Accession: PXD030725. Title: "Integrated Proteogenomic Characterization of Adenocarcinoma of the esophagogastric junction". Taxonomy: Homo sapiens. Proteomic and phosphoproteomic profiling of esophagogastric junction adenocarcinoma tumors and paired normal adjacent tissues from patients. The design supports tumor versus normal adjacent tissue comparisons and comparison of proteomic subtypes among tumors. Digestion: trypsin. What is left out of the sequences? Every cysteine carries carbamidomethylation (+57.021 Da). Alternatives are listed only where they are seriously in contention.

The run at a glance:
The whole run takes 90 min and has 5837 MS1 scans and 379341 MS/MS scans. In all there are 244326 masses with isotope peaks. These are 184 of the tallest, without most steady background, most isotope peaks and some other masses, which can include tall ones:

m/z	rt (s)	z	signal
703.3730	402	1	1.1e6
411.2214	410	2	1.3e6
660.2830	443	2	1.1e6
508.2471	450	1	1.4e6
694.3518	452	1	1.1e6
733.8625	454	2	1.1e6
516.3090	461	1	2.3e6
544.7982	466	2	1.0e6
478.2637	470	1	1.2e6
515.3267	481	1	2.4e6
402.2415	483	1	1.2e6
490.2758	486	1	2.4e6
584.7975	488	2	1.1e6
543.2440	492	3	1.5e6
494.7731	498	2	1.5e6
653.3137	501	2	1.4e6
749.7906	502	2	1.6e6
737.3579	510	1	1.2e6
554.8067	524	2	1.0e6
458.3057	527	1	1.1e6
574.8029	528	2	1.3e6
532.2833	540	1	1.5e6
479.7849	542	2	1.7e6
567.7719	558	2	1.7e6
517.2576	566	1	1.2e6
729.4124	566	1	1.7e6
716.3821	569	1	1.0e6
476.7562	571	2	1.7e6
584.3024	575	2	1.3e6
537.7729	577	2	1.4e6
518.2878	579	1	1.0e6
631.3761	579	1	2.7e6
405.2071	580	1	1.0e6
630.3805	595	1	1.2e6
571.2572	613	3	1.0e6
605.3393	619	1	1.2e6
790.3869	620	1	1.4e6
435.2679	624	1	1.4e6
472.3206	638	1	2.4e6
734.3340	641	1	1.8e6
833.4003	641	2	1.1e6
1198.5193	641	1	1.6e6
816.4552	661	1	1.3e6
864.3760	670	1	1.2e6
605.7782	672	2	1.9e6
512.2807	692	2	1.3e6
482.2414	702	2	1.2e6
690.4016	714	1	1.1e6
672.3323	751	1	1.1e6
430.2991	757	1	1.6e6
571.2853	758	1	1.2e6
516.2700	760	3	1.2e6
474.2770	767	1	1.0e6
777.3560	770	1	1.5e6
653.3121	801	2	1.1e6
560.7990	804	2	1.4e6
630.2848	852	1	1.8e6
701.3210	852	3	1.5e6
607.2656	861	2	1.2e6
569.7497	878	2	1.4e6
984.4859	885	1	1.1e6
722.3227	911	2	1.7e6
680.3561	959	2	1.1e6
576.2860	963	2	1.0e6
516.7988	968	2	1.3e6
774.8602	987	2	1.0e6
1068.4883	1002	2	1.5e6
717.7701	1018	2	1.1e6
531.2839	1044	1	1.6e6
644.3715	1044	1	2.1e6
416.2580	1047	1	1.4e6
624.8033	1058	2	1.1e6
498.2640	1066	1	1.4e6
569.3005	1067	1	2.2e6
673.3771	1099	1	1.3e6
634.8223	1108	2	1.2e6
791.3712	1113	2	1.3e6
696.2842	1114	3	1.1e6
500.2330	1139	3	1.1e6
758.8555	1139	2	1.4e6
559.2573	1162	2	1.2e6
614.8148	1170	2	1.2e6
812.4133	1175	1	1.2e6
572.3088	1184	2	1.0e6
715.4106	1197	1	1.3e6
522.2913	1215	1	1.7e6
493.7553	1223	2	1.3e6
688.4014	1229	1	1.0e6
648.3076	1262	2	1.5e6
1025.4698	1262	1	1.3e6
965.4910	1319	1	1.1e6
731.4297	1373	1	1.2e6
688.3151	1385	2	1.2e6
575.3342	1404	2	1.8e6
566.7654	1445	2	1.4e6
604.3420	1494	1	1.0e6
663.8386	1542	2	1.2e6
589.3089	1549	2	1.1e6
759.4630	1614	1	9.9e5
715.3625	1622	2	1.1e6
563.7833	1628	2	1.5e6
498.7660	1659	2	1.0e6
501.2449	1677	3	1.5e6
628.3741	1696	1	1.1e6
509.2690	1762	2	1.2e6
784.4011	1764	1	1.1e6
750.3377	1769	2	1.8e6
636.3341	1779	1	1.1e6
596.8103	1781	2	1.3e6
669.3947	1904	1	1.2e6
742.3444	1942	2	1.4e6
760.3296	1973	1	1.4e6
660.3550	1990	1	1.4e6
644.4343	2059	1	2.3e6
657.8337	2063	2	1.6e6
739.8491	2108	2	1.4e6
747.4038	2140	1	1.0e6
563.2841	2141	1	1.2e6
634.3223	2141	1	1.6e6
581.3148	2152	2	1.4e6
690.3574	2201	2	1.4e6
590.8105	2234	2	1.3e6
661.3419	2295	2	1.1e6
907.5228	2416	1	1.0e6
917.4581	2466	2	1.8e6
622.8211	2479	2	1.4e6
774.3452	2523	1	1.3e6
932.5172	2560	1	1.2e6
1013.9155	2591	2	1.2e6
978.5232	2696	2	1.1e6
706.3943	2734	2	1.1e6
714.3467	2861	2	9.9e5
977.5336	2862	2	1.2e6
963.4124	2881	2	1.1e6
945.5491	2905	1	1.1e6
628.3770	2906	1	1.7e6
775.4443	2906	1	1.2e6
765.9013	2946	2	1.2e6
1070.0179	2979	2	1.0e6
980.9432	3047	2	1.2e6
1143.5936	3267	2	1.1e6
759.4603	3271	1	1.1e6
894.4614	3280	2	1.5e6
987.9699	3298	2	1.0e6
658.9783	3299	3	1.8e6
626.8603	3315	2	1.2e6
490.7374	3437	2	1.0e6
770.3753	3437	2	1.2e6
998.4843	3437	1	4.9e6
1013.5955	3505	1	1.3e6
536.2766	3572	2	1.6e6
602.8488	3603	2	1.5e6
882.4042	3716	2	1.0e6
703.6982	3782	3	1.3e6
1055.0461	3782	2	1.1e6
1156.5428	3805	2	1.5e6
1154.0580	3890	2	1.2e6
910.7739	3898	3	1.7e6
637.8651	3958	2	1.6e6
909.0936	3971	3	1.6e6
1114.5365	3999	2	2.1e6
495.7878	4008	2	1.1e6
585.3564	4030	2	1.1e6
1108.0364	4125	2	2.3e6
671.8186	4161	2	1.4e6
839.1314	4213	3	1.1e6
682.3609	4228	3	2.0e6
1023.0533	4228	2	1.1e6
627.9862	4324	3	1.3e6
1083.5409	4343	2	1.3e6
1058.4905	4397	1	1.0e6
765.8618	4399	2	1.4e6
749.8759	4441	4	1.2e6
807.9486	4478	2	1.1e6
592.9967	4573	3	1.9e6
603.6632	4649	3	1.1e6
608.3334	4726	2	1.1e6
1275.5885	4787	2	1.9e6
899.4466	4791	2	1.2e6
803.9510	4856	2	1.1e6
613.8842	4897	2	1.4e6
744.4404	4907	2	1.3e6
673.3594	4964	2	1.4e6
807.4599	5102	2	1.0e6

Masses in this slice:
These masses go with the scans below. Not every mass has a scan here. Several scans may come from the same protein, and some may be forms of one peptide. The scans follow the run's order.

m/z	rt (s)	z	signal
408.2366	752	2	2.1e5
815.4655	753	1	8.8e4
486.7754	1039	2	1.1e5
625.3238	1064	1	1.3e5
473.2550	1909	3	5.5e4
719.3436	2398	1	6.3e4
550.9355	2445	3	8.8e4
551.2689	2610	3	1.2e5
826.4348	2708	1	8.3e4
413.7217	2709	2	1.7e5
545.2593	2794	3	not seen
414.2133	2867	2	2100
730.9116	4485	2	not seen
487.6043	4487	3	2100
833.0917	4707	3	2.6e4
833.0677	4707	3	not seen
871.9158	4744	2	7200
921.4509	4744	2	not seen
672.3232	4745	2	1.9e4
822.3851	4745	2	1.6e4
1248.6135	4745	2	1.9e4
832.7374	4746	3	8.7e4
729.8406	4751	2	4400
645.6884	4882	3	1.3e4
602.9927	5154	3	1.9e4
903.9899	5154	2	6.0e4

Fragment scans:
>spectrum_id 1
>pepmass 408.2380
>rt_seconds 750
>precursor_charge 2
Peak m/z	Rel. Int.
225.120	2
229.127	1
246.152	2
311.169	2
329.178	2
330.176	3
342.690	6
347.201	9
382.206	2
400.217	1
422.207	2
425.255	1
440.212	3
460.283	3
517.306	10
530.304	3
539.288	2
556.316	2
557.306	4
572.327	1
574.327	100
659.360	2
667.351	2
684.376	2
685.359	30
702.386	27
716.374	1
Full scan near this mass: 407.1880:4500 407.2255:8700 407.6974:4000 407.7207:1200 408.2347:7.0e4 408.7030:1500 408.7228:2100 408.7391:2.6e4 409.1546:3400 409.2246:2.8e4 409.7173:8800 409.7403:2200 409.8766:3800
Fragment assignments: [(225.120, "b2-NH3"), (229.127, "y2-NH3"), (246.152, "y2"), (329.178, "GGLT internal"), (330.176, "y3-NH3"), (342.690, "y7-H2O 2+"), (347.201, "y3"), (460.283, "y4"), (517.306, "y5"), (556.316, "y6-H2O"), (557.306, "y6-NH3"), (574.327, "y6"), (684.376, "y7-H2O"), (685.359, "y7-NH3"), (702.386, "y7")]
Candidates, best first:
1. LQGGLTAR - high
Source protein: Galectin-4 (LGALS4, P56470)

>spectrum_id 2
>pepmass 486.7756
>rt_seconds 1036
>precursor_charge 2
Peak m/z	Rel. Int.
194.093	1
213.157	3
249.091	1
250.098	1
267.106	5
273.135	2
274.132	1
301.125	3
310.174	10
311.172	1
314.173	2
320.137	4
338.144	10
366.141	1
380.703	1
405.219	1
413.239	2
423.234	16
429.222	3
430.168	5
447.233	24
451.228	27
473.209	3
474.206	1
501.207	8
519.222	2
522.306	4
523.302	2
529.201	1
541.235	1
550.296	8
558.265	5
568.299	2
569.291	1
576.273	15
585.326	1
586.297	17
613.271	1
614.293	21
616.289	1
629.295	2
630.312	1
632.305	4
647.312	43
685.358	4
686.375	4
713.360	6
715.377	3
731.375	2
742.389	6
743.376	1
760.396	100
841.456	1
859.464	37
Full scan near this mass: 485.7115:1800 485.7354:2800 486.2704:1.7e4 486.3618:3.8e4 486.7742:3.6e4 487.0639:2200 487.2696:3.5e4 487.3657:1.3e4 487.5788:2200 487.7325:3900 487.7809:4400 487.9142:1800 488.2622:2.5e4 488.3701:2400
Fragment assignments: [(213.157, "b2"), (267.106, "EH internal"), (310.174, "y2"), (338.144, "AEH internal"), (380.703, "y6 2+"), (413.239, "VLAE internal"), (429.222, "y3-H2O"), (430.168, "EHY internal"), (447.233, "y3"), (451.228, "LAEH internal"), (501.207, "AEHY internal"), (558.265, "y4-H2O"), (576.273, "y4"), (629.295, "y5-H2O"), (647.312, "y5"), (742.389, "y6-H2O"), (743.376, "y6-NH3"), (760.396, "y6"), (841.456, "y7-H2O"), (859.464, "y7")]
Candidates, best first:
1. IVLAEHYK - high
Source protein: Galectin-4 (LGALS4, P56470)

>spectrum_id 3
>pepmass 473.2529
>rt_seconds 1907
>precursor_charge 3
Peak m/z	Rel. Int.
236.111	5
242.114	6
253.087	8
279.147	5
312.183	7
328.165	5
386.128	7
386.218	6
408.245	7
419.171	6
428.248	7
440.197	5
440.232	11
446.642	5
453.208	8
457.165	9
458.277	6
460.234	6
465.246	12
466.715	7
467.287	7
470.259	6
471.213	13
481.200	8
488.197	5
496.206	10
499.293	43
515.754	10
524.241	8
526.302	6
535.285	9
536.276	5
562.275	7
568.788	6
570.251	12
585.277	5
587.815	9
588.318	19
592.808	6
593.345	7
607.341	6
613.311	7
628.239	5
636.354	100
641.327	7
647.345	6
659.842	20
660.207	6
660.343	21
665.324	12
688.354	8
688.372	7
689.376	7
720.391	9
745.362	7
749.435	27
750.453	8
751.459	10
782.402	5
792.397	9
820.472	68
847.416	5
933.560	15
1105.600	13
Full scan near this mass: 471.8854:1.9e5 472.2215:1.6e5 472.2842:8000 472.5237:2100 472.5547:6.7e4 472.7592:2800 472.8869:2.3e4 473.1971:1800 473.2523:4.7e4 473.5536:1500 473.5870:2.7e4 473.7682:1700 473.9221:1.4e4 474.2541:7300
Fragment assignments: [(386.218, "y3"), (440.232, "y13 3+"), (460.234, "b10 2+"), (467.287, "y8 2+"), (499.293, "y4"), (587.815, "y11 2+"), (613.311, "b13-H2O 2+"), (636.354, "y5"), (659.842, "y13 2+"), (660.343, "y13 2+ isotope"), (749.435, "y6"), (782.402, "b9"), (820.472, "y7"), (933.560, "y8"), (1105.600, "y10")]
Candidates, best first:
1. VGSS(-18.01)GDIALHINPR - medium
2. VGSSGD(-18.01)IALHINPR - very low
3. VGS(-18.01)SGDIALHINPR - very low
Positional isomers that this scan does not fully resolve.
Source protein: Galectin-4 (LGALS4, P56470)

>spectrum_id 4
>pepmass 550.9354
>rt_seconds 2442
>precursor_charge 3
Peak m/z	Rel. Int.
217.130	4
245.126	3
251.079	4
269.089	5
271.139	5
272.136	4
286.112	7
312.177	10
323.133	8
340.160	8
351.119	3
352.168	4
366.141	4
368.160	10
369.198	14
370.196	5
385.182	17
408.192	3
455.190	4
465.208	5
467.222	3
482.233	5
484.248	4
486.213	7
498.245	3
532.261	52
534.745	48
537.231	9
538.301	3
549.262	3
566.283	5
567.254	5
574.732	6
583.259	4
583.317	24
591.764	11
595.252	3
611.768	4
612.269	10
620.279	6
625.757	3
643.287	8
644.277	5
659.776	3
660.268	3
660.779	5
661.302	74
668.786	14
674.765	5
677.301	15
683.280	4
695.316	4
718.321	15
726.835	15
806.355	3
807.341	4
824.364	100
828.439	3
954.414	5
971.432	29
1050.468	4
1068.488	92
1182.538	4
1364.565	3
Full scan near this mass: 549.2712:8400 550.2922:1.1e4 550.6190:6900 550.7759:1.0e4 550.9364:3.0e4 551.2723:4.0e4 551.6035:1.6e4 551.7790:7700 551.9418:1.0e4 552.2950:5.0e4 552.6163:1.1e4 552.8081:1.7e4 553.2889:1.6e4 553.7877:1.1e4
Fragment assignments: [(217.130, "PF-CO internal"), (245.126, "PF internal"), (271.139, "VNG internal"), (286.112, "NGN internal"), (312.177, "y2"), (352.168, "y3-NH3"), (369.198, "y3"), (385.182, "VNGN internal"), (408.192, "PFY internal"), (486.213, "y7 2+"), (532.261, "y4"), (534.745, "y8 2+"), (537.231, "PFYE internal"), (566.283, "b6-NH3"), (583.259, "y9-NH3 2+"), (583.317, "b6"), (591.764, "y9 2+"), (611.768, "y10-NH3 2+"), (620.279, "y10 2+"), (643.287, "y5-H2O"), (644.277, "y5-NH3"), (661.302, "y5"), (668.786, "y11-NH3 2+"), (677.301, "y11 2+"), (718.321, "y12-NH3 2+"), (726.835, "y12 2+"), (806.355, "y6-H2O"), (807.341, "y6-NH3"), (824.364, "y6"), (954.414, "y7-NH3"), (971.432, "y7"), (1050.468, "y8-H2O"), (1068.488, "y8"), (1182.538, "y9")]
Candidates, best first:
1. VVVNGNPFYEYGHR - high
Source protein: Galectin-4 (LGALS4, P56470)

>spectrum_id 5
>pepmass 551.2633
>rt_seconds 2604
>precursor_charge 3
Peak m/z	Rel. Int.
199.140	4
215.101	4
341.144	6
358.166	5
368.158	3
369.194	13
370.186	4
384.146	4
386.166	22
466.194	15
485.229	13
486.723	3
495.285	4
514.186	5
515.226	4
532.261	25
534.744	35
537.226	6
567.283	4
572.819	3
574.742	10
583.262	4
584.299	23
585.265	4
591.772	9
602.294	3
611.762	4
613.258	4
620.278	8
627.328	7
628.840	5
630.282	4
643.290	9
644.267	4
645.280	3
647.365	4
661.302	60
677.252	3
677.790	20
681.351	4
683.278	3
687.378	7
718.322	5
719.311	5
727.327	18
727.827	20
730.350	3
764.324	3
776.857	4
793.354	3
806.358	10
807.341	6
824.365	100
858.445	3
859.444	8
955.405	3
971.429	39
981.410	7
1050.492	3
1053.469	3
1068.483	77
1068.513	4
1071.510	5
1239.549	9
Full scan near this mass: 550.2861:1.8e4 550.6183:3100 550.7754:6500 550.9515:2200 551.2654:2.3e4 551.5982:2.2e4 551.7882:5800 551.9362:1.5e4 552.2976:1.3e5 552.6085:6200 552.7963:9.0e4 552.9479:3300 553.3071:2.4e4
Against scan 4, this peptide measures about 0.98 Da heavier. Recurring here: scan 4's y4, y5, y6, y7, y8, y8 2+, y9 2+ and y10 2+. Shifted by that mass, divided by the ion's charge: that scan's b6 to 584.299, y11 2+ to 677.790, y12 2+ to 727.327.
Fragment assignments: [(199.140, "b2"), (215.101, "VN(+0.98) internal"), (369.194, "y3"), (384.146, "N(+0.98)GNP internal"), (386.166, "VN(+0.98)GN internal"), (515.226, "y4-NH3"), (532.261, "y4"), (534.744, "y8 2+"), (583.262, "y9-NH3 2+"), (584.299, "b6"), (591.772, "y9 2+"), (611.762, "y10-NH3 2+"), (620.278, "y10 2+"), (643.290, "y5-H2O"), (644.267, "y5-NH3"), (661.302, "y5"), (677.790, "y11 2+"), (681.351, "b7"), (718.322, "y12-H2O 2+"), (727.327, "y12 2+"), (727.827, "y12 2+ isotope"), (776.857, "y13 2+"), (806.358, "y6-H2O"), (807.341, "y6-NH3"), (824.365, "y6"), (971.429, "y7"), (1068.483, "y8"), (1239.549, "y10")]
Candidates, best first:
1. VVVN(+0.98)GNPFYEYGHR - high
Source protein: Galectin-4 (LGALS4, P56470)

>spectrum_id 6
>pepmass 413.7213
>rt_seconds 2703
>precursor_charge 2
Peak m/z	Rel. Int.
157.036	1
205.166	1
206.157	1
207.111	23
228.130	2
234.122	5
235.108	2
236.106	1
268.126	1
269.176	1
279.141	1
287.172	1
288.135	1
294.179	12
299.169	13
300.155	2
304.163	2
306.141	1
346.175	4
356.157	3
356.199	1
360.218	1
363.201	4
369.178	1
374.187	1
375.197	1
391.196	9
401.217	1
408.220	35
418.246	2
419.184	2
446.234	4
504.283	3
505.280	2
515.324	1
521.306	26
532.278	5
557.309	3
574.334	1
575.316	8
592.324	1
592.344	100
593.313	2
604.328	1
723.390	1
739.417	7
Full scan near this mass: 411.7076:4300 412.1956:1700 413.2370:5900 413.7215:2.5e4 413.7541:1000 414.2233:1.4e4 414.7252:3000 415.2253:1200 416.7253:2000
Fragment assignments: [(207.111, "a2"), (235.108, "b2"), (288.135, "b3-H2O"), (294.179, "y2"), (299.169, "AIN internal"), (306.141, "b3"), (391.196, "y3-NH3"), (401.217, "b4-H2O"), (408.220, "y3"), (446.234, "FAIN internal"), (504.283, "y4-NH3"), (521.306, "y4"), (575.316, "y5-NH3"), (592.344, "y5"), (739.417, "y6")]
Candidates, best first:
1. SFAINFK - high
Source protein: Galectin-4 (LGALS4, P56470)

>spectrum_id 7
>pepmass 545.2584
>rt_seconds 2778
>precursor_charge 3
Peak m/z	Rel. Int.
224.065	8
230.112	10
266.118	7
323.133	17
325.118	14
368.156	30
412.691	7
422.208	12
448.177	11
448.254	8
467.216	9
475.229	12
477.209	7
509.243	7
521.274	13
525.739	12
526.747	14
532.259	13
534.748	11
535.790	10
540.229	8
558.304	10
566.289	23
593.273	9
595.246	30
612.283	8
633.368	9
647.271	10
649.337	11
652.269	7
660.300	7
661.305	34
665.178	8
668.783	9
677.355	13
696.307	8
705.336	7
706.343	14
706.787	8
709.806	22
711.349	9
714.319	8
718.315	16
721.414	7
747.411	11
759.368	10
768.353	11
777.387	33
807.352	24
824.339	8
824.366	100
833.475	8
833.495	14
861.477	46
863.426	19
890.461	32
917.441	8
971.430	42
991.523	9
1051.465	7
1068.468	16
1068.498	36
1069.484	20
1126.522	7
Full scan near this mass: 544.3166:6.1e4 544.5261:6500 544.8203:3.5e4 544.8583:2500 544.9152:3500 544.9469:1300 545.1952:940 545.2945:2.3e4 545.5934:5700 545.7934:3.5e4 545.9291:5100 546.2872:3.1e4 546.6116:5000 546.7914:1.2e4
Fragment assignments: [(368.156, "VN(-17.03)GN internal"), (412.691, "y6 2+"), (477.209, "y7-H2O 2+"), (525.739, "y8-H2O 2+"), (532.259, "y4"), (534.748, "y8 2+"), (566.289, "b6"), (661.305, "y5"), (668.783, "y11 2+"), (709.806, "y12-NH3 2+"), (718.315, "y12 2+"), (807.352, "y6-NH3"), (824.366, "y6"), (971.430, "y7"), (1051.465, "y8-NH3"), (1068.498, "y8")]
Candidates, best first:
1. VVVN(-17.03)GNPFYEYGHR - very low
2. VVVNGN(-17.03)PFYEYGHR - very low
Positional isomers that this scan does not fully resolve.
Source protein: Galectin-4 (LGALS4, P56470), if the peptide is right

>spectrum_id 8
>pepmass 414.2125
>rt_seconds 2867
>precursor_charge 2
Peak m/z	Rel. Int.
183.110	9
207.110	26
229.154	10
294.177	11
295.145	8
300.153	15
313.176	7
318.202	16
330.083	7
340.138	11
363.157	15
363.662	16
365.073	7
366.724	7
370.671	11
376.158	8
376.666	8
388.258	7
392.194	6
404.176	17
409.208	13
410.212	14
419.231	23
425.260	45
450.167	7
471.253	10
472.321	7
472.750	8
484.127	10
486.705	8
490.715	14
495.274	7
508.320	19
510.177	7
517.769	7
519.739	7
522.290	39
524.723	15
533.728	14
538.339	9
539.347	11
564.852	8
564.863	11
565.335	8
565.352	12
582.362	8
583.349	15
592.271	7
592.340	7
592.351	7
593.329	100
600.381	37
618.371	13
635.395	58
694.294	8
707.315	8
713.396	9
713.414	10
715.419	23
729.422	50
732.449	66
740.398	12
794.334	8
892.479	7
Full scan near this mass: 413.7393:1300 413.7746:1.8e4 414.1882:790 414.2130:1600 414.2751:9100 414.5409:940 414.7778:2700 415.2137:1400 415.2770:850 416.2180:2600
Compared with scan 6, this peptide measures about 0.98 Da heavier. Shared peaks include that scan's y2. Moved by the same mass: that scan's y3 to 409.208, y4 to 522.290, y5 to 593.329, y6 to 740.398.
Fragment assignments: [(207.110, "a2"), (294.177, "y2"), (300.153, "AIN(+0.98) internal"), (409.208, "y3"), (419.231, "b4"), (522.290, "y4"), (593.329, "y5"), (740.398, "y6")]
Candidates, best first:
1. SFAIN(+0.98)FK - high
Source protein: Galectin-4 (LGALS4, P56470)

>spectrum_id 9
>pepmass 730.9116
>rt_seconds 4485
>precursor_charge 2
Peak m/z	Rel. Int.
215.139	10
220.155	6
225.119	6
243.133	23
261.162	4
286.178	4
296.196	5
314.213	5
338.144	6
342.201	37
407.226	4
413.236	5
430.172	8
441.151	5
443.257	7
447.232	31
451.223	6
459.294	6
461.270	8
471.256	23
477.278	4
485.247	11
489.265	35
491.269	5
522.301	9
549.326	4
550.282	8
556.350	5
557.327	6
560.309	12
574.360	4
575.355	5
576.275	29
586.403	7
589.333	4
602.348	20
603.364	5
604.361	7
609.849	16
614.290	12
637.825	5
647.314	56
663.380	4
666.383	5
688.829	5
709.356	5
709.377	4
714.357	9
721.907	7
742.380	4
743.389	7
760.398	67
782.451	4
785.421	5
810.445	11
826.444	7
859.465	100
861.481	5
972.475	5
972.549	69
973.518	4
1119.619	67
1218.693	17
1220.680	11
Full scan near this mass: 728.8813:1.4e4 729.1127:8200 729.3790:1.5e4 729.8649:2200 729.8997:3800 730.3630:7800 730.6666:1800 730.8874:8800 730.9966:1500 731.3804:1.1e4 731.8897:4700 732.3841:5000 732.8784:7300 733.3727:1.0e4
Relative to scan 2, the neutral mass is about 488.27 Da heavier. The peaks in common include that scan's y3, y4, y5, y6 and y7.
Fragment assignments: [(215.139, "a2"), (225.119, "b2-H2O"), (243.133, "b2"), (314.213, "a3"), (338.144, "AEH internal"), (342.201, "b3"), (413.236, "VLAE internal"), (430.172, "EHY internal"), (447.232, "y3"), (459.294, "VFIV internal"), (461.270, "a4"), (471.256, "b4-H2O"), (489.265, "b4"), (560.309, "y9 2+"), (574.360, "a5"), (576.275, "y4"), (602.348, "b5"), (609.849, "y10 2+"), (647.314, "y5"), (666.383, "y11 2+"), (721.907, "precursor-H2O 2+"), (742.380, "y6-H2O"), (760.398, "y6"), (859.465, "y7"), (972.549, "y8"), (1119.619, "y9"), (1218.693, "y10")]
Candidates, best first:
1. ELVFIVLAEHYK - high
Source protein: Galectin-4 (LGALS4, P56470)

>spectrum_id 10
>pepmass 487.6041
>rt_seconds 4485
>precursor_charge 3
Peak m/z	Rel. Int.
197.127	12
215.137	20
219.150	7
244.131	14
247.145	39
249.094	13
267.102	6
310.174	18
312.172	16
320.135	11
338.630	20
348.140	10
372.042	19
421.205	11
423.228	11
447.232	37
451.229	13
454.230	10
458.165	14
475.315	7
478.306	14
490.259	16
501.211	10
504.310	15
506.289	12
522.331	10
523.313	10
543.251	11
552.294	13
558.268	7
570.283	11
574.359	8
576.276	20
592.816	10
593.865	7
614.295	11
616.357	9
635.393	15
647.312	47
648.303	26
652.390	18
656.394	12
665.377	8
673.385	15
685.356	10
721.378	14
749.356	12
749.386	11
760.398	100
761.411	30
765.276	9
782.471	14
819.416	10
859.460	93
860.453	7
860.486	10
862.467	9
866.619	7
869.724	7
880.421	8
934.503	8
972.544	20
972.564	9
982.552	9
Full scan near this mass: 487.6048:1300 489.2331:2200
Same neutral mass as scan 9, in a different charge state and at about the same time. The peaks in common include scan 9's y3, y4, y5, y6, y7 and y8.
Fragment assignments: [(215.137, "a2"), (310.174, "y2"), (447.232, "y3"), (451.229, "LAEH internal"), (558.268, "y4-H2O"), (576.276, "y4"), (647.312, "y5"), (760.398, "y6"), (859.460, "y7"), (972.544, "y8")]
Candidates, best first:
1. ELVFIVLAEHYK - high
Source protein: Galectin-4 (LGALS4, P56470)

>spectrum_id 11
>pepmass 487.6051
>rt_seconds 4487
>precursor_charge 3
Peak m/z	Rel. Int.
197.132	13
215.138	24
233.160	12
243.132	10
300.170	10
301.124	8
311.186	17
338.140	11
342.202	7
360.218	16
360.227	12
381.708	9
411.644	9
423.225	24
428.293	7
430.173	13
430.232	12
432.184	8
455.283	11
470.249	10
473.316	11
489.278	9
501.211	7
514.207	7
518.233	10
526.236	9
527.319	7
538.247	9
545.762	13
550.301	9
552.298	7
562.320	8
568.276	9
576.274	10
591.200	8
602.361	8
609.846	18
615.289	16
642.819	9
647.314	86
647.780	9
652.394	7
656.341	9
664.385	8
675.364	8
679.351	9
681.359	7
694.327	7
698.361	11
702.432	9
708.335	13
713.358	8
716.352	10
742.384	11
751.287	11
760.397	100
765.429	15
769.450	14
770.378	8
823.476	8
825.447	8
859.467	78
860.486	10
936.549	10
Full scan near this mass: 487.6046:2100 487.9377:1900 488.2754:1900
The same precursor as scan 10 and at about the same time. Recurring here: that scan's y4, y5, y6 and y7.
Fragment assignments: [(215.138, "a2"), (243.132, "b2"), (342.202, "b3"), (360.227, "LVF internal"), (430.173, "EHY internal"), (430.232, "y7 2+"), (489.278, "b4"), (501.211, "AEHY internal"), (576.274, "y4"), (602.361, "b5"), (609.846, "y10 2+"), (647.314, "y5"), (742.384, "y6-H2O"), (760.397, "y6"), (859.467, "y7")]
Candidates, best first:
1. ELVFIVLAEHYK - high
Source protein: Galectin-4 (LGALS4, P56470)

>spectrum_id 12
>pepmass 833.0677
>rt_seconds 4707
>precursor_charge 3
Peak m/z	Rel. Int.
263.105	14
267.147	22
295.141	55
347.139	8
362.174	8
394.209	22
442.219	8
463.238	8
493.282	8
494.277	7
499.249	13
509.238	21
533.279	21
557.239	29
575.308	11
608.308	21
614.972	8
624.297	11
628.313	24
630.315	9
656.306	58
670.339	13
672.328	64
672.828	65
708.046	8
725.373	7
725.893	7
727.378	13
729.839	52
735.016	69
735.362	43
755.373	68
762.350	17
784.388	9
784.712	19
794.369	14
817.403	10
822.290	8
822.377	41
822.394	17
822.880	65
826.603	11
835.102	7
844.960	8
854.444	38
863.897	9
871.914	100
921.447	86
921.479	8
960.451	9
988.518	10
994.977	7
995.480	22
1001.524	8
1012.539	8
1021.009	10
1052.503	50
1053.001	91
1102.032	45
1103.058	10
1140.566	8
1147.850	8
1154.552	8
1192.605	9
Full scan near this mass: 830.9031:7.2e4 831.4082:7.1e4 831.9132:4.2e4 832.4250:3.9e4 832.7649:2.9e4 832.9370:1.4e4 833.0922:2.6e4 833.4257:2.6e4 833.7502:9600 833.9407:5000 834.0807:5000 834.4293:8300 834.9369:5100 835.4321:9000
Fragment assignments: [(267.147, "y4 2+"), (295.141, "b2"), (394.209, "b3"), (509.238, "b4"), (533.279, "y4"), (628.313, "a5"), (656.306, "b5"), (670.339, "y5"), (672.328, "y12 2+"), (672.828, "y12 2+ isotope"), (727.378, "a6"), (729.839, "y13 2+"), (735.016, "y20 3+"), (755.373, "b6"), (817.403, "y6"), (822.377, "y15 2+"), (822.880, "y15 2+ isotope"), (854.444, "b7"), (871.914, "y16 2+"), (921.447, "y17 2+"), (994.977, "y18 2+"), (1052.503, "y19 2+"), (1053.001, "y19 2+ isotope"), (1102.032, "y20 2+"), (1154.552, "b10")]
Candidates, best first:
1. FFVN(+0.98)FVVGQDPGSDVAFHFNPR - high
Source protein: Galectin-4 (LGALS4, P56470)

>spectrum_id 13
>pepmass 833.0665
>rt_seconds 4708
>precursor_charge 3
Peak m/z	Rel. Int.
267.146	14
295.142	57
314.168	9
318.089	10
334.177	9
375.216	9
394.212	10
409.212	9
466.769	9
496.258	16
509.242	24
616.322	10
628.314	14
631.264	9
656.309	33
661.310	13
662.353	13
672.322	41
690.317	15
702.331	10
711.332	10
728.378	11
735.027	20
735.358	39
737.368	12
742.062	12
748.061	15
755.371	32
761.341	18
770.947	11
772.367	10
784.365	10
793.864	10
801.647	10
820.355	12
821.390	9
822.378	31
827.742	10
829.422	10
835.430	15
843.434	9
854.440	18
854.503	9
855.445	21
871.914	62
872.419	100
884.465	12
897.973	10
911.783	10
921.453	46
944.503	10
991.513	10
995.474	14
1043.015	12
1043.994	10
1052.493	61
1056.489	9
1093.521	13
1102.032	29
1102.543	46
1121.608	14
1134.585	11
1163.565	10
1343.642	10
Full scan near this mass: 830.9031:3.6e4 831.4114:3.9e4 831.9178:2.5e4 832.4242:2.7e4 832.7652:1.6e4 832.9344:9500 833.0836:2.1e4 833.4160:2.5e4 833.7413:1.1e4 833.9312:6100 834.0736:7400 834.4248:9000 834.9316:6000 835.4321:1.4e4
Same precursor as scan 12 and at about the same time. Shared peaks include that scan's y4 2+, y12 2+, y15 2+, y16 2+, y17 2+, y19 2+, y20 2+ and y20 3+.
Fragment assignments: [(267.146, "y4 2+"), (295.142, "b2"), (394.212, "b3"), (409.212, "y6 2+"), (509.242, "b4"), (628.314, "a5"), (656.309, "b5"), (672.322, "y12 2+"), (735.027, "y20 3+"), (735.358, "y20 3+ isotope"), (737.368, "b6-H2O"), (755.371, "b6"), (793.864, "y14 2+"), (822.378, "y15 2+"), (854.440, "b7"), (871.914, "y16 2+"), (872.419, "y16 2+ isotope"), (921.453, "y17 2+"), (1043.994, "y19-NH3 2+"), (1052.493, "y19 2+"), (1056.489, "b19 2+"), (1093.521, "y20-NH3 2+"), (1102.032, "y20 2+"), (1102.543, "y9"), (1343.642, "y12")]
Candidates, best first:
1. FFVN(+0.98)FVVGQDPGSDVAFHFNPR - fairly high
Source protein: Galectin-4 (LGALS4, P56470)

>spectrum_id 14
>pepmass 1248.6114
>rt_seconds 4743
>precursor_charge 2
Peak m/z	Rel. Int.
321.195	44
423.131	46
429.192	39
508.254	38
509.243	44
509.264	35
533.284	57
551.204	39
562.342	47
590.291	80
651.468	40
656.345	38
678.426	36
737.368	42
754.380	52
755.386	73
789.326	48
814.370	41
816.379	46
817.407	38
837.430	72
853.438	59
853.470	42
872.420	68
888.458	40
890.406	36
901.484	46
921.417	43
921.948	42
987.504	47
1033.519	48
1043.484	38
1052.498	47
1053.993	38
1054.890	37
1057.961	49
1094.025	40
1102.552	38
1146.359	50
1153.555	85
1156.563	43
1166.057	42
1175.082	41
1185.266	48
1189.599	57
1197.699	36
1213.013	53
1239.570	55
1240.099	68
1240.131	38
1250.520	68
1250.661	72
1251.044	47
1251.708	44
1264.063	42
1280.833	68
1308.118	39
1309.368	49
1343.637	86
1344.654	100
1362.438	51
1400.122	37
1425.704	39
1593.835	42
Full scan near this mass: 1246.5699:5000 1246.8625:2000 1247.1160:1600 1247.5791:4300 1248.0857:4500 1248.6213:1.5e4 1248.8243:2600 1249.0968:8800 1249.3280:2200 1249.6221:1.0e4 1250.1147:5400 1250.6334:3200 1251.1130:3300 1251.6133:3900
Relative to scan 13, this peptide measures about 0.97 Da lighter. Recurring here: that scan's y9 and y12. Shifted by that mass: scan 13's b7 to 853.470.
Fragment assignments: [(508.254, "b4"), (533.284, "y4"), (737.368, "b6-NH3"), (754.380, "b6"), (817.407, "y6"), (853.470, "b7"), (888.458, "y7"), (987.504, "y8"), (1043.484, "y19-NH3 2+"), (1102.552, "y9"), (1153.555, "b10"), (1166.057, "y21-H2O 2+"), (1175.082, "y21 2+"), (1240.099, "precursor-NH3 2+"), (1343.637, "y12")]
Candidates, best first:
1. FFVNFVVGQDPGSDVAFHFNPR - fairly high
Source protein: Galectin-4 (LGALS4, P56470)

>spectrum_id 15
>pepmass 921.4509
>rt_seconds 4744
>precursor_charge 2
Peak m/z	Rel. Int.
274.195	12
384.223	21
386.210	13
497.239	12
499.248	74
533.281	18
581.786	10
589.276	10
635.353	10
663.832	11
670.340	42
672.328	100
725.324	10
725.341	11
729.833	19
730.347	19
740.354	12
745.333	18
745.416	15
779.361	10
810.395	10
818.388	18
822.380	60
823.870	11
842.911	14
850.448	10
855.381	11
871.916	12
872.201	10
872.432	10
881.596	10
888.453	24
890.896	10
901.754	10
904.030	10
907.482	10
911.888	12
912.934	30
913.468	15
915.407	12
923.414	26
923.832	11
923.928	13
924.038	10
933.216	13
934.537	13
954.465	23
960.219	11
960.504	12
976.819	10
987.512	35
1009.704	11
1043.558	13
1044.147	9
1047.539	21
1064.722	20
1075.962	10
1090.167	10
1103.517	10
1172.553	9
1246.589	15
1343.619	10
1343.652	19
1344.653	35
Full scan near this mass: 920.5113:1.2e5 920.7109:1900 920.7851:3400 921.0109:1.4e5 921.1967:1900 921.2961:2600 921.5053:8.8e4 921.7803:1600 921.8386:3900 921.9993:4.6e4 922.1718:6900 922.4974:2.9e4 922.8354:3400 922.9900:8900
Against scan 14, the neutral mass is about 654.32 Da lighter. The peaks in common include scan 14's y4, y7, y8 and y12.
Fragment assignments: [(384.223, "b4"), (386.210, "y3"), (499.248, "b5"), (533.281, "y4"), (670.340, "y5"), (672.328, "y12 2+"), (729.833, "y13 2+"), (740.354, "b8"), (822.380, "y15 2+"), (855.381, "b9"), (871.916, "y16 2+"), (888.453, "y7"), (912.934, "precursor-NH3 2+"), (987.512, "y8"), (1172.553, "b12"), (1246.589, "y11"), (1343.652, "y12")]
Candidates, best first:
1. VVGQDPGSDVAFHFNPR - high
Source protein: Galectin-4 (LGALS4, P56470)

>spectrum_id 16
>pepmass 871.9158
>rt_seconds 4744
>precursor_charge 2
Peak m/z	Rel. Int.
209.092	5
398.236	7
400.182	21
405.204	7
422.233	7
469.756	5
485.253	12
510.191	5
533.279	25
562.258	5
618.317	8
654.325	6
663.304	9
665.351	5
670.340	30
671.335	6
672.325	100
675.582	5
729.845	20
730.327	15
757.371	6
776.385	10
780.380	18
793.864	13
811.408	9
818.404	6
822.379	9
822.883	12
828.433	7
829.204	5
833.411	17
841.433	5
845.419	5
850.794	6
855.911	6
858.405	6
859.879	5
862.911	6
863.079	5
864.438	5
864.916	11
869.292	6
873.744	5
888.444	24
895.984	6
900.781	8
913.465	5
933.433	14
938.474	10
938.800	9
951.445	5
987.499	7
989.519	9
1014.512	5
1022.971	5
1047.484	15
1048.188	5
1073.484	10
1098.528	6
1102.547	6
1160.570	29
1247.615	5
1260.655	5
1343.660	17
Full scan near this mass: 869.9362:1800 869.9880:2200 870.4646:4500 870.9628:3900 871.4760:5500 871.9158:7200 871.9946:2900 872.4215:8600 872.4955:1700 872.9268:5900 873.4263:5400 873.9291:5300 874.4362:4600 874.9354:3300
Against scan 15, this peptide measures about 99.07 Da lighter. The peaks in common include scan 15's y4, y5, y7, y8, y12, y12 2+, y13 2+ and y15 2+. Moved by the same mass: that scan's b5 to 400.182 (b4 here), b12 to 1073.484 (b11 here).
Fragment assignments: [(400.182, "b4"), (533.279, "y4"), (670.340, "y5"), (672.325, "y12 2+"), (729.845, "y13 2+"), (793.864, "y14 2+"), (822.379, "y15 2+"), (822.883, "y15 2+ isotope"), (862.911, "precursor-H2O 2+"), (888.444, "y7"), (987.499, "y8"), (1073.484, "b11"), (1102.547, "y9"), (1343.660, "y12")]
Candidates, best first:
1. VGQDPGSDVAFHFNPR - high
Source protein: Galectin-4 (LGALS4, P56470)

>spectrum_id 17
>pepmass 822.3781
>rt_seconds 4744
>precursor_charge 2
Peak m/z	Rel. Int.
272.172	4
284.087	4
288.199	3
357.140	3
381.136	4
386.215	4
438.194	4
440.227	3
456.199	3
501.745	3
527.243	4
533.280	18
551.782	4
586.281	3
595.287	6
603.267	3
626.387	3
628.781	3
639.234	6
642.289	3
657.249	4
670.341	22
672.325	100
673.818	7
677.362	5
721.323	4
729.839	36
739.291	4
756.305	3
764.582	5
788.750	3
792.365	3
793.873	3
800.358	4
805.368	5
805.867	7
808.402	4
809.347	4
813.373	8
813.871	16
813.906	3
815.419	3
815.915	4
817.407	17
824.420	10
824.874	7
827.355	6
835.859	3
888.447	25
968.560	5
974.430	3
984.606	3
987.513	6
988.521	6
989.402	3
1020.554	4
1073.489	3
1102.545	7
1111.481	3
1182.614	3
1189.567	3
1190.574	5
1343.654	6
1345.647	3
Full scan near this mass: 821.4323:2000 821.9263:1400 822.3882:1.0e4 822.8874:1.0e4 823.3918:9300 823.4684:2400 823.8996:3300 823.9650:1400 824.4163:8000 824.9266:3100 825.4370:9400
Relative to scan 16, this peptide measures about 99.08 Da lighter. The peaks in common include scan 16's y5, y7, y8, y9, y12, y12 2+, y13 2+ and y14 2+. Shifted by that mass: scan 16's b11 to 974.430 (b10 here).
Fragment assignments: [(272.172, "y2"), (284.087, "b3-NH3"), (357.140, "DPGS internal"), (381.136, "b4-NH3"), (386.215, "y3"), (527.243, "PGSDVA internal"), (533.280, "y4"), (551.782, "y9 2+"), (586.281, "y10-H2O 2+"), (595.287, "y10 2+"), (639.234, "b7-H2O"), (657.249, "b7"), (670.341, "y5"), (672.325, "y12 2+"), (721.323, "y13-NH3 2+"), (729.839, "y13 2+"), (739.291, "b8-NH3"), (756.305, "b8"), (793.873, "y14 2+"), (809.347, "b9-H2O"), (813.373, "precursor-H2O 2+"), (813.871, "precursor-NH3 2+"), (817.407, "y6"), (827.355, "b9"), (888.447, "y7"), (974.430, "b10"), (987.513, "y8"), (988.521, "y8 isotope"), (1102.545, "y9"), (1111.481, "b11"), (1189.567, "y10"), (1190.574, "y10 isotope"), (1343.654, "y12")]
Candidates, best first:
1. GQDPGSDVAFHFNPR - high
Source protein: Galectin-4 (LGALS4, P56470)

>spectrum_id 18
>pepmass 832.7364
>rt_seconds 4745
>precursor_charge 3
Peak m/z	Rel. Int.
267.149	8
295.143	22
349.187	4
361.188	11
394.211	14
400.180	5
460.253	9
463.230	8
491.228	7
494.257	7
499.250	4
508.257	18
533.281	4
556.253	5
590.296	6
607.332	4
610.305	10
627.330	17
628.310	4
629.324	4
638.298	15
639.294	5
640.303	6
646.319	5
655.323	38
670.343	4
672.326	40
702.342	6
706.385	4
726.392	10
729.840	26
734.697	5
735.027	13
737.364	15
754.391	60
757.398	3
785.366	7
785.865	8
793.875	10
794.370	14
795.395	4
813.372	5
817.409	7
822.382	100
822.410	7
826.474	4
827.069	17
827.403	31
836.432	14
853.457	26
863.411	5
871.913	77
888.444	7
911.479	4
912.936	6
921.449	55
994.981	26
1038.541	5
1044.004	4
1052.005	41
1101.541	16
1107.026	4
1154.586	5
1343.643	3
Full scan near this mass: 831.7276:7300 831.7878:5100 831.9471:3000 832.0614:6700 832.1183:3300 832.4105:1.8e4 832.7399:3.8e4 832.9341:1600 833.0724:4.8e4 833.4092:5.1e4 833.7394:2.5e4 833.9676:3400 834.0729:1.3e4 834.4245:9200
Same neutral mass as scan 14, in a different charge state and at about the same time. The peaks in common include that scan's b4, b6, b7, y4, y6, y7 and y12.
Fragment assignments: [(267.149, "y4 2+"), (295.143, "b2"), (361.188, "FVN internal"), (394.211, "b3"), (400.180, "VGQD internal"), (460.253, "VNFV internal"), (491.228, "b4-NH3"), (494.257, "y8 2+"), (508.257, "b4"), (533.281, "y4"), (627.330, "a5"), (638.298, "b5-NH3"), (655.323, "b5"), (670.343, "y5"), (672.326, "y12 2+"), (726.392, "a6"), (729.840, "y13 2+"), (734.697, "y20 3+"), (737.364, "b6-NH3"), (754.391, "b6"), (793.875, "y14 2+"), (794.370, "y14 2+ isotope"), (813.372, "y15-H2O 2+"), (817.409, "y6"), (822.382, "y15 2+"), (827.069, "precursor-NH3 3+"), (827.403, "precursor-NH3 3+ isotope"), (836.432, "b7-NH3"), (853.457, "b7"), (863.411, "y16-NH3 2+"), (871.913, "y16 2+"), (888.444, "y7"), (912.936, "y17-NH3 2+"), (921.449, "y17 2+"), (994.981, "y18 2+"), (1038.541, "b9"), (1052.005, "y19 2+"), (1101.541, "y20 2+"), (1343.643, "y12")]
Candidates, best first:
1. FFVNFVVGQDPGSDVAFHFNPR - high
Source protein: Galectin-4 (LGALS4, P56470)

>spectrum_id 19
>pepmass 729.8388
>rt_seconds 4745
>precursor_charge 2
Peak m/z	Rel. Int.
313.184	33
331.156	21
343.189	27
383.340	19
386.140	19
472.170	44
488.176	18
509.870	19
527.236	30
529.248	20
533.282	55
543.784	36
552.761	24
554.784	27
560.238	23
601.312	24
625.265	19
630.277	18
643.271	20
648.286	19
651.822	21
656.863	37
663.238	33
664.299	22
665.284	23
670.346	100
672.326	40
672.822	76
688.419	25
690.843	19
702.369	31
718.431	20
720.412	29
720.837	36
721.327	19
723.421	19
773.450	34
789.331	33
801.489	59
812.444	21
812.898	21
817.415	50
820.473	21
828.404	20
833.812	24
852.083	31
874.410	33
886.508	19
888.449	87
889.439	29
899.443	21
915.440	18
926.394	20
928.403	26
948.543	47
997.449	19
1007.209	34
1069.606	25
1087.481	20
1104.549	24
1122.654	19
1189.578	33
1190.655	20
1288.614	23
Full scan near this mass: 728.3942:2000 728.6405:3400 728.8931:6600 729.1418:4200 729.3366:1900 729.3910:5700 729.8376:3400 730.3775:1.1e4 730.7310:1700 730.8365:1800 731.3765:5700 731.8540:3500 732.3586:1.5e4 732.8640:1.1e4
Relative to scan 17, this peptide measures about 185.08 Da lighter. The peaks in common include that scan's y4, y5, y6, y7, y10 and y12 2+. Shifted by that mass: scan 17's b7 to 472.170 (b5 here), b11 to 926.394 (b9 here).
Fragment assignments: [(472.170, "b5"), (533.282, "y4"), (670.346, "y5"), (672.326, "y12 2+"), (720.837, "precursor-H2O 2+"), (721.327, "precursor-NH3 2+"), (789.331, "b8"), (817.415, "y6"), (888.449, "y7"), (926.394, "b9"), (1189.578, "y10")]
Candidates, best first:
1. DPGSDVAFHFNPR - high
Source protein: Galectin-4 (LGALS4, P56470)

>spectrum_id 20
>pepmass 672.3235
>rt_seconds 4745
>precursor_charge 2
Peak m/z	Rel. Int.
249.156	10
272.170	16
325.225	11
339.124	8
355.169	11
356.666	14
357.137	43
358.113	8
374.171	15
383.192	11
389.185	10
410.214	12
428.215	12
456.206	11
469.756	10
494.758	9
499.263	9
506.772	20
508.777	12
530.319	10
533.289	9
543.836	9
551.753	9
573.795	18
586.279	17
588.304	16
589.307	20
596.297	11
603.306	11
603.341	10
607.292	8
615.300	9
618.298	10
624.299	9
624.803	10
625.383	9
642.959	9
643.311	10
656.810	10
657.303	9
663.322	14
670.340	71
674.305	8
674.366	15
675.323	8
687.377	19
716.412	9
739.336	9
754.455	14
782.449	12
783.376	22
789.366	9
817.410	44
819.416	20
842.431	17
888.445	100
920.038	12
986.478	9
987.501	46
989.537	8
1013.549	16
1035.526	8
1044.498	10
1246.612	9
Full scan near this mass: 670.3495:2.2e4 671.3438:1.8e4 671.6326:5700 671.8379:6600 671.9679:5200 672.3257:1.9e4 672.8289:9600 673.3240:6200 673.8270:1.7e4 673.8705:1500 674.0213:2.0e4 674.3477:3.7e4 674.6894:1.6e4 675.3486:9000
Compared with scan 19, the neutral mass is about 115.03 Da lighter. Shared peaks include that scan's y4, y5, y6 and y7. Moved by the same mass: that scan's b5 to 357.137 (b4 here), b8 to 674.305 (b7 here).
Fragment assignments: [(272.170, "y2"), (339.124, "b4-H2O"), (357.137, "b4"), (428.215, "a5"), (456.206, "b5"), (533.289, "y4"), (586.279, "y10-H2O 2+"), (615.300, "y11-NH3 2+"), (663.322, "precursor-H2O 2+"), (670.340, "y5"), (674.305, "b7"), (817.410, "y6"), (888.445, "y7"), (987.501, "y8"), (1246.612, "y11")]
Candidates, best first:
1. PGSDVAFHFNPR - high
Source protein: Galectin-4 (LGALS4, P56470)

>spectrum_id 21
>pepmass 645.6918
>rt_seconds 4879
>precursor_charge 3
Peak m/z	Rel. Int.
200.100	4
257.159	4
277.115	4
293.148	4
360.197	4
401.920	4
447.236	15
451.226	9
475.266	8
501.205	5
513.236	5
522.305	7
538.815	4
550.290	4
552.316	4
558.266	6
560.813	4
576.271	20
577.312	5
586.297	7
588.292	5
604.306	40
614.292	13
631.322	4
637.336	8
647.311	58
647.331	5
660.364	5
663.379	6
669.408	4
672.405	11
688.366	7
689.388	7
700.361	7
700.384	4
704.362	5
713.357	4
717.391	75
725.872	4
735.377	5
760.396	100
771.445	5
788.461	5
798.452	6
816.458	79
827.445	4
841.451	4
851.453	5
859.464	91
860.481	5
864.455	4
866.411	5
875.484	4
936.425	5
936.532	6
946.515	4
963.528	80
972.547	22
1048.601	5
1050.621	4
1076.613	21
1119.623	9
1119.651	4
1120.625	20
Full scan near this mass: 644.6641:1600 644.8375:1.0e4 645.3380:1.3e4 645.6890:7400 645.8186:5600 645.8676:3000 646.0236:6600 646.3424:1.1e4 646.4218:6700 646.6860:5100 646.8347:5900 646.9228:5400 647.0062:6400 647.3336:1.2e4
Compared with scan 9, this peptide measures about 474.24 Da heavier. Recurring here: that scan's y3, y4, y5, y6, y7, y8 and y9. Shifted by that mass: scan 9's b2 to 717.391 (b7 here), b3 to 816.458 (b8 here), b4 to 963.528 (b9 here), b5 to 1076.613 (b10 here).
Fragment assignments: [(257.159, "b3"), (293.148, "y2-NH3"), (447.236, "y3"), (451.226, "LAEH internal"), (475.266, "b5"), (501.205, "AEHY internal"), (538.815, "b10 2+"), (558.266, "y4-H2O"), (576.271, "y4"), (586.297, "b6-H2O"), (604.306, "b6"), (647.311, "y5"), (700.361, "b7-NH3"), (717.391, "b7"), (760.396, "y6"), (788.461, "a8"), (798.452, "b8-H2O"), (816.458, "b8"), (841.451, "y7-H2O"), (859.464, "y7"), (875.484, "y15 2+"), (963.528, "b9"), (972.547, "y8"), (1076.613, "b10"), (1119.623, "y9")]
Candidates, best first:
1. KGAAFELVFIVLAEHYK - high
Source protein: Galectin-4 (LGALS4, P56470)

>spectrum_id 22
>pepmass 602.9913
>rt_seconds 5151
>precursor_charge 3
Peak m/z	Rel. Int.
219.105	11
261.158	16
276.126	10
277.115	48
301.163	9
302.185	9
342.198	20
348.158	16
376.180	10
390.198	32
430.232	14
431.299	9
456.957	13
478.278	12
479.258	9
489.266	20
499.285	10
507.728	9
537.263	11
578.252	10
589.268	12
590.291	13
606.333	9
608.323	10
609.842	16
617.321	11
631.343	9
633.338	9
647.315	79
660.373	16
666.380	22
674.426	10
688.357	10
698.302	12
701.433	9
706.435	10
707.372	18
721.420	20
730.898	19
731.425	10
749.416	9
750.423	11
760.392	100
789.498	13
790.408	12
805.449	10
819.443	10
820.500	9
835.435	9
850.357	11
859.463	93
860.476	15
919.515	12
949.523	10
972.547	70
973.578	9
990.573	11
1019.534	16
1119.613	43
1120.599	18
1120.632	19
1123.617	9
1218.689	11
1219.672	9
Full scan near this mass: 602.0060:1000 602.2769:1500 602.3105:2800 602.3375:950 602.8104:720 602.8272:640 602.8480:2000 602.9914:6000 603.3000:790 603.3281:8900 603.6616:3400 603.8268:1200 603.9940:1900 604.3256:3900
Relative to scan 21, this peptide measures about 128.10 Da lighter. Shared peaks include that scan's y5, y6, y7, y8 and y9. Shifted by that mass: that scan's b8 to 688.357 (b7 here), b9 to 835.435 (b8 here).
Fragment assignments: [(261.158, "FI internal"), (277.115, "FE internal"), (342.198, "ELV internal"), (390.198, "FEL internal"), (430.232, "y7 2+"), (489.266, "FELV internal"), (609.842, "y10 2+"), (647.315, "y5"), (666.380, "y11 2+"), (688.357, "b7"), (730.898, "y12 2+"), (749.416, "b14 2+"), (760.392, "y6"), (835.435, "b8"), (859.463, "y7"), (972.547, "y8"), (1119.613, "y9"), (1218.689, "y10")]
Candidates, best first:
1. GAAFELVFIVLAEHYK - high
Source protein: Galectin-4 (LGALS4, P56470)

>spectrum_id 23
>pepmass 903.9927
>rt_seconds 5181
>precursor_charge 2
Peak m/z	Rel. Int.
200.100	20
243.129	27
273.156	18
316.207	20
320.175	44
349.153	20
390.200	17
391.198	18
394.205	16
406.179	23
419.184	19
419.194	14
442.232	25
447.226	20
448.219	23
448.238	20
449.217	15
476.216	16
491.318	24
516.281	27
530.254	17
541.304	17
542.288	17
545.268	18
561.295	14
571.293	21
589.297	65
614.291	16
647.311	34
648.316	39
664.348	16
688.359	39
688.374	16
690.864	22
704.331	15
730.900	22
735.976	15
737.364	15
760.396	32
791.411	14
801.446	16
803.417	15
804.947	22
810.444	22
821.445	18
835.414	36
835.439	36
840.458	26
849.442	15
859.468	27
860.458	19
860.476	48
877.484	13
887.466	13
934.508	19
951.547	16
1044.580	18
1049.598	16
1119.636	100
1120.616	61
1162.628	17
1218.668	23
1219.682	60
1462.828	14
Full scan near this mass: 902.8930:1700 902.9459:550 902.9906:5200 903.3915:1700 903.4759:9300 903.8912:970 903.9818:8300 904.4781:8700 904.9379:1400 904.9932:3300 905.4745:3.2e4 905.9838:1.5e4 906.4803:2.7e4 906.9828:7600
Same neutral mass as scan 22, in a different charge state. Recurring here: scan 22's b7, b8, y5, y6, y7, y9, y10 and y12 2+.
Fragment assignments: [(200.100, "b3"), (390.200, "FEL internal"), (419.194, "AAFE internal"), (448.219, "a5"), (476.216, "b5"), (571.293, "b6-H2O"), (589.297, "b6"), (647.311, "y5"), (688.374, "b7"), (730.900, "y12 2+"), (760.396, "y6"), (835.439, "b8"), (859.468, "y7"), (1119.636, "y9"), (1218.668, "y10")]
Candidates, best first:
1. GAAFELVFIVLAEHYK - high
Source protein: Galectin-4 (LGALS4, P56470)

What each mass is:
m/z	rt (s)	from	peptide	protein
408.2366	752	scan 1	LQGGLTAR	LGALS4
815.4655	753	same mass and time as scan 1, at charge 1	LQGGLTAR	LGALS4
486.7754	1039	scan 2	IVLAEHYK	LGALS4
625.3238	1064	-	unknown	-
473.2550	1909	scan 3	VGSS(-18.01)GDIALHINPR (site uncertain)	LGALS4
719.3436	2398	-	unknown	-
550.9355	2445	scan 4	VVVNGNPFYEYGHR	LGALS4
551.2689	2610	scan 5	VVVN(+0.98)GNPFYEYGHR	LGALS4
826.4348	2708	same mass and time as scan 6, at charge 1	SFAINFK	LGALS4
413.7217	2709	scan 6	SFAINFK	LGALS4
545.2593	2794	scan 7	VVVN(-17.03)GNPFYEYGHR (only a guess)	LGALS4, if the peptide is right
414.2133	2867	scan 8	SFAIN(+0.98)FK	LGALS4
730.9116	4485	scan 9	ELVFIVLAEHYK	LGALS4
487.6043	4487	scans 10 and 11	ELVFIVLAEHYK	LGALS4
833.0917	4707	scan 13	FFVN(+0.98)FVVGQDPGSDVAFHFNPR	LGALS4
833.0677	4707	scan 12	FFVN(+0.98)FVVGQDPGSDVAFHFNPR	LGALS4
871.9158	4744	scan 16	VGQDPGSDVAFHFNPR	LGALS4
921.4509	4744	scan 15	VVGQDPGSDVAFHFNPR	LGALS4
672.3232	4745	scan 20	PGSDVAFHFNPR	LGALS4
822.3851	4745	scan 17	GQDPGSDVAFHFNPR	LGALS4
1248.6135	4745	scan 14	FFVNFVVGQDPGSDVAFHFNPR	LGALS4
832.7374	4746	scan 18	FFVNFVVGQDPGSDVAFHFNPR	LGALS4
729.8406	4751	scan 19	DPGSDVAFHFNPR	LGALS4
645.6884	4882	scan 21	KGAAFELVFIVLAEHYK	LGALS4
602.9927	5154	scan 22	GAAFELVFIVLAEHYK	LGALS4
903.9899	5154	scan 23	GAAFELVFIVLAEHYK	LGALS4

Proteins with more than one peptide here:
- Scans 1, 2, 3, 4, 5, 6, 8, 9, 10, 11, 12, 13, 14, 15, 16, 17, 18, 19, 20, 21, 22 and 23: 14 peptides of Galectin-4 (LGALS4, P56470). These scans cover residues 46-67, 97-127, 198-205 and 220-240 of its 323 residues. Scan 7 may belong here too.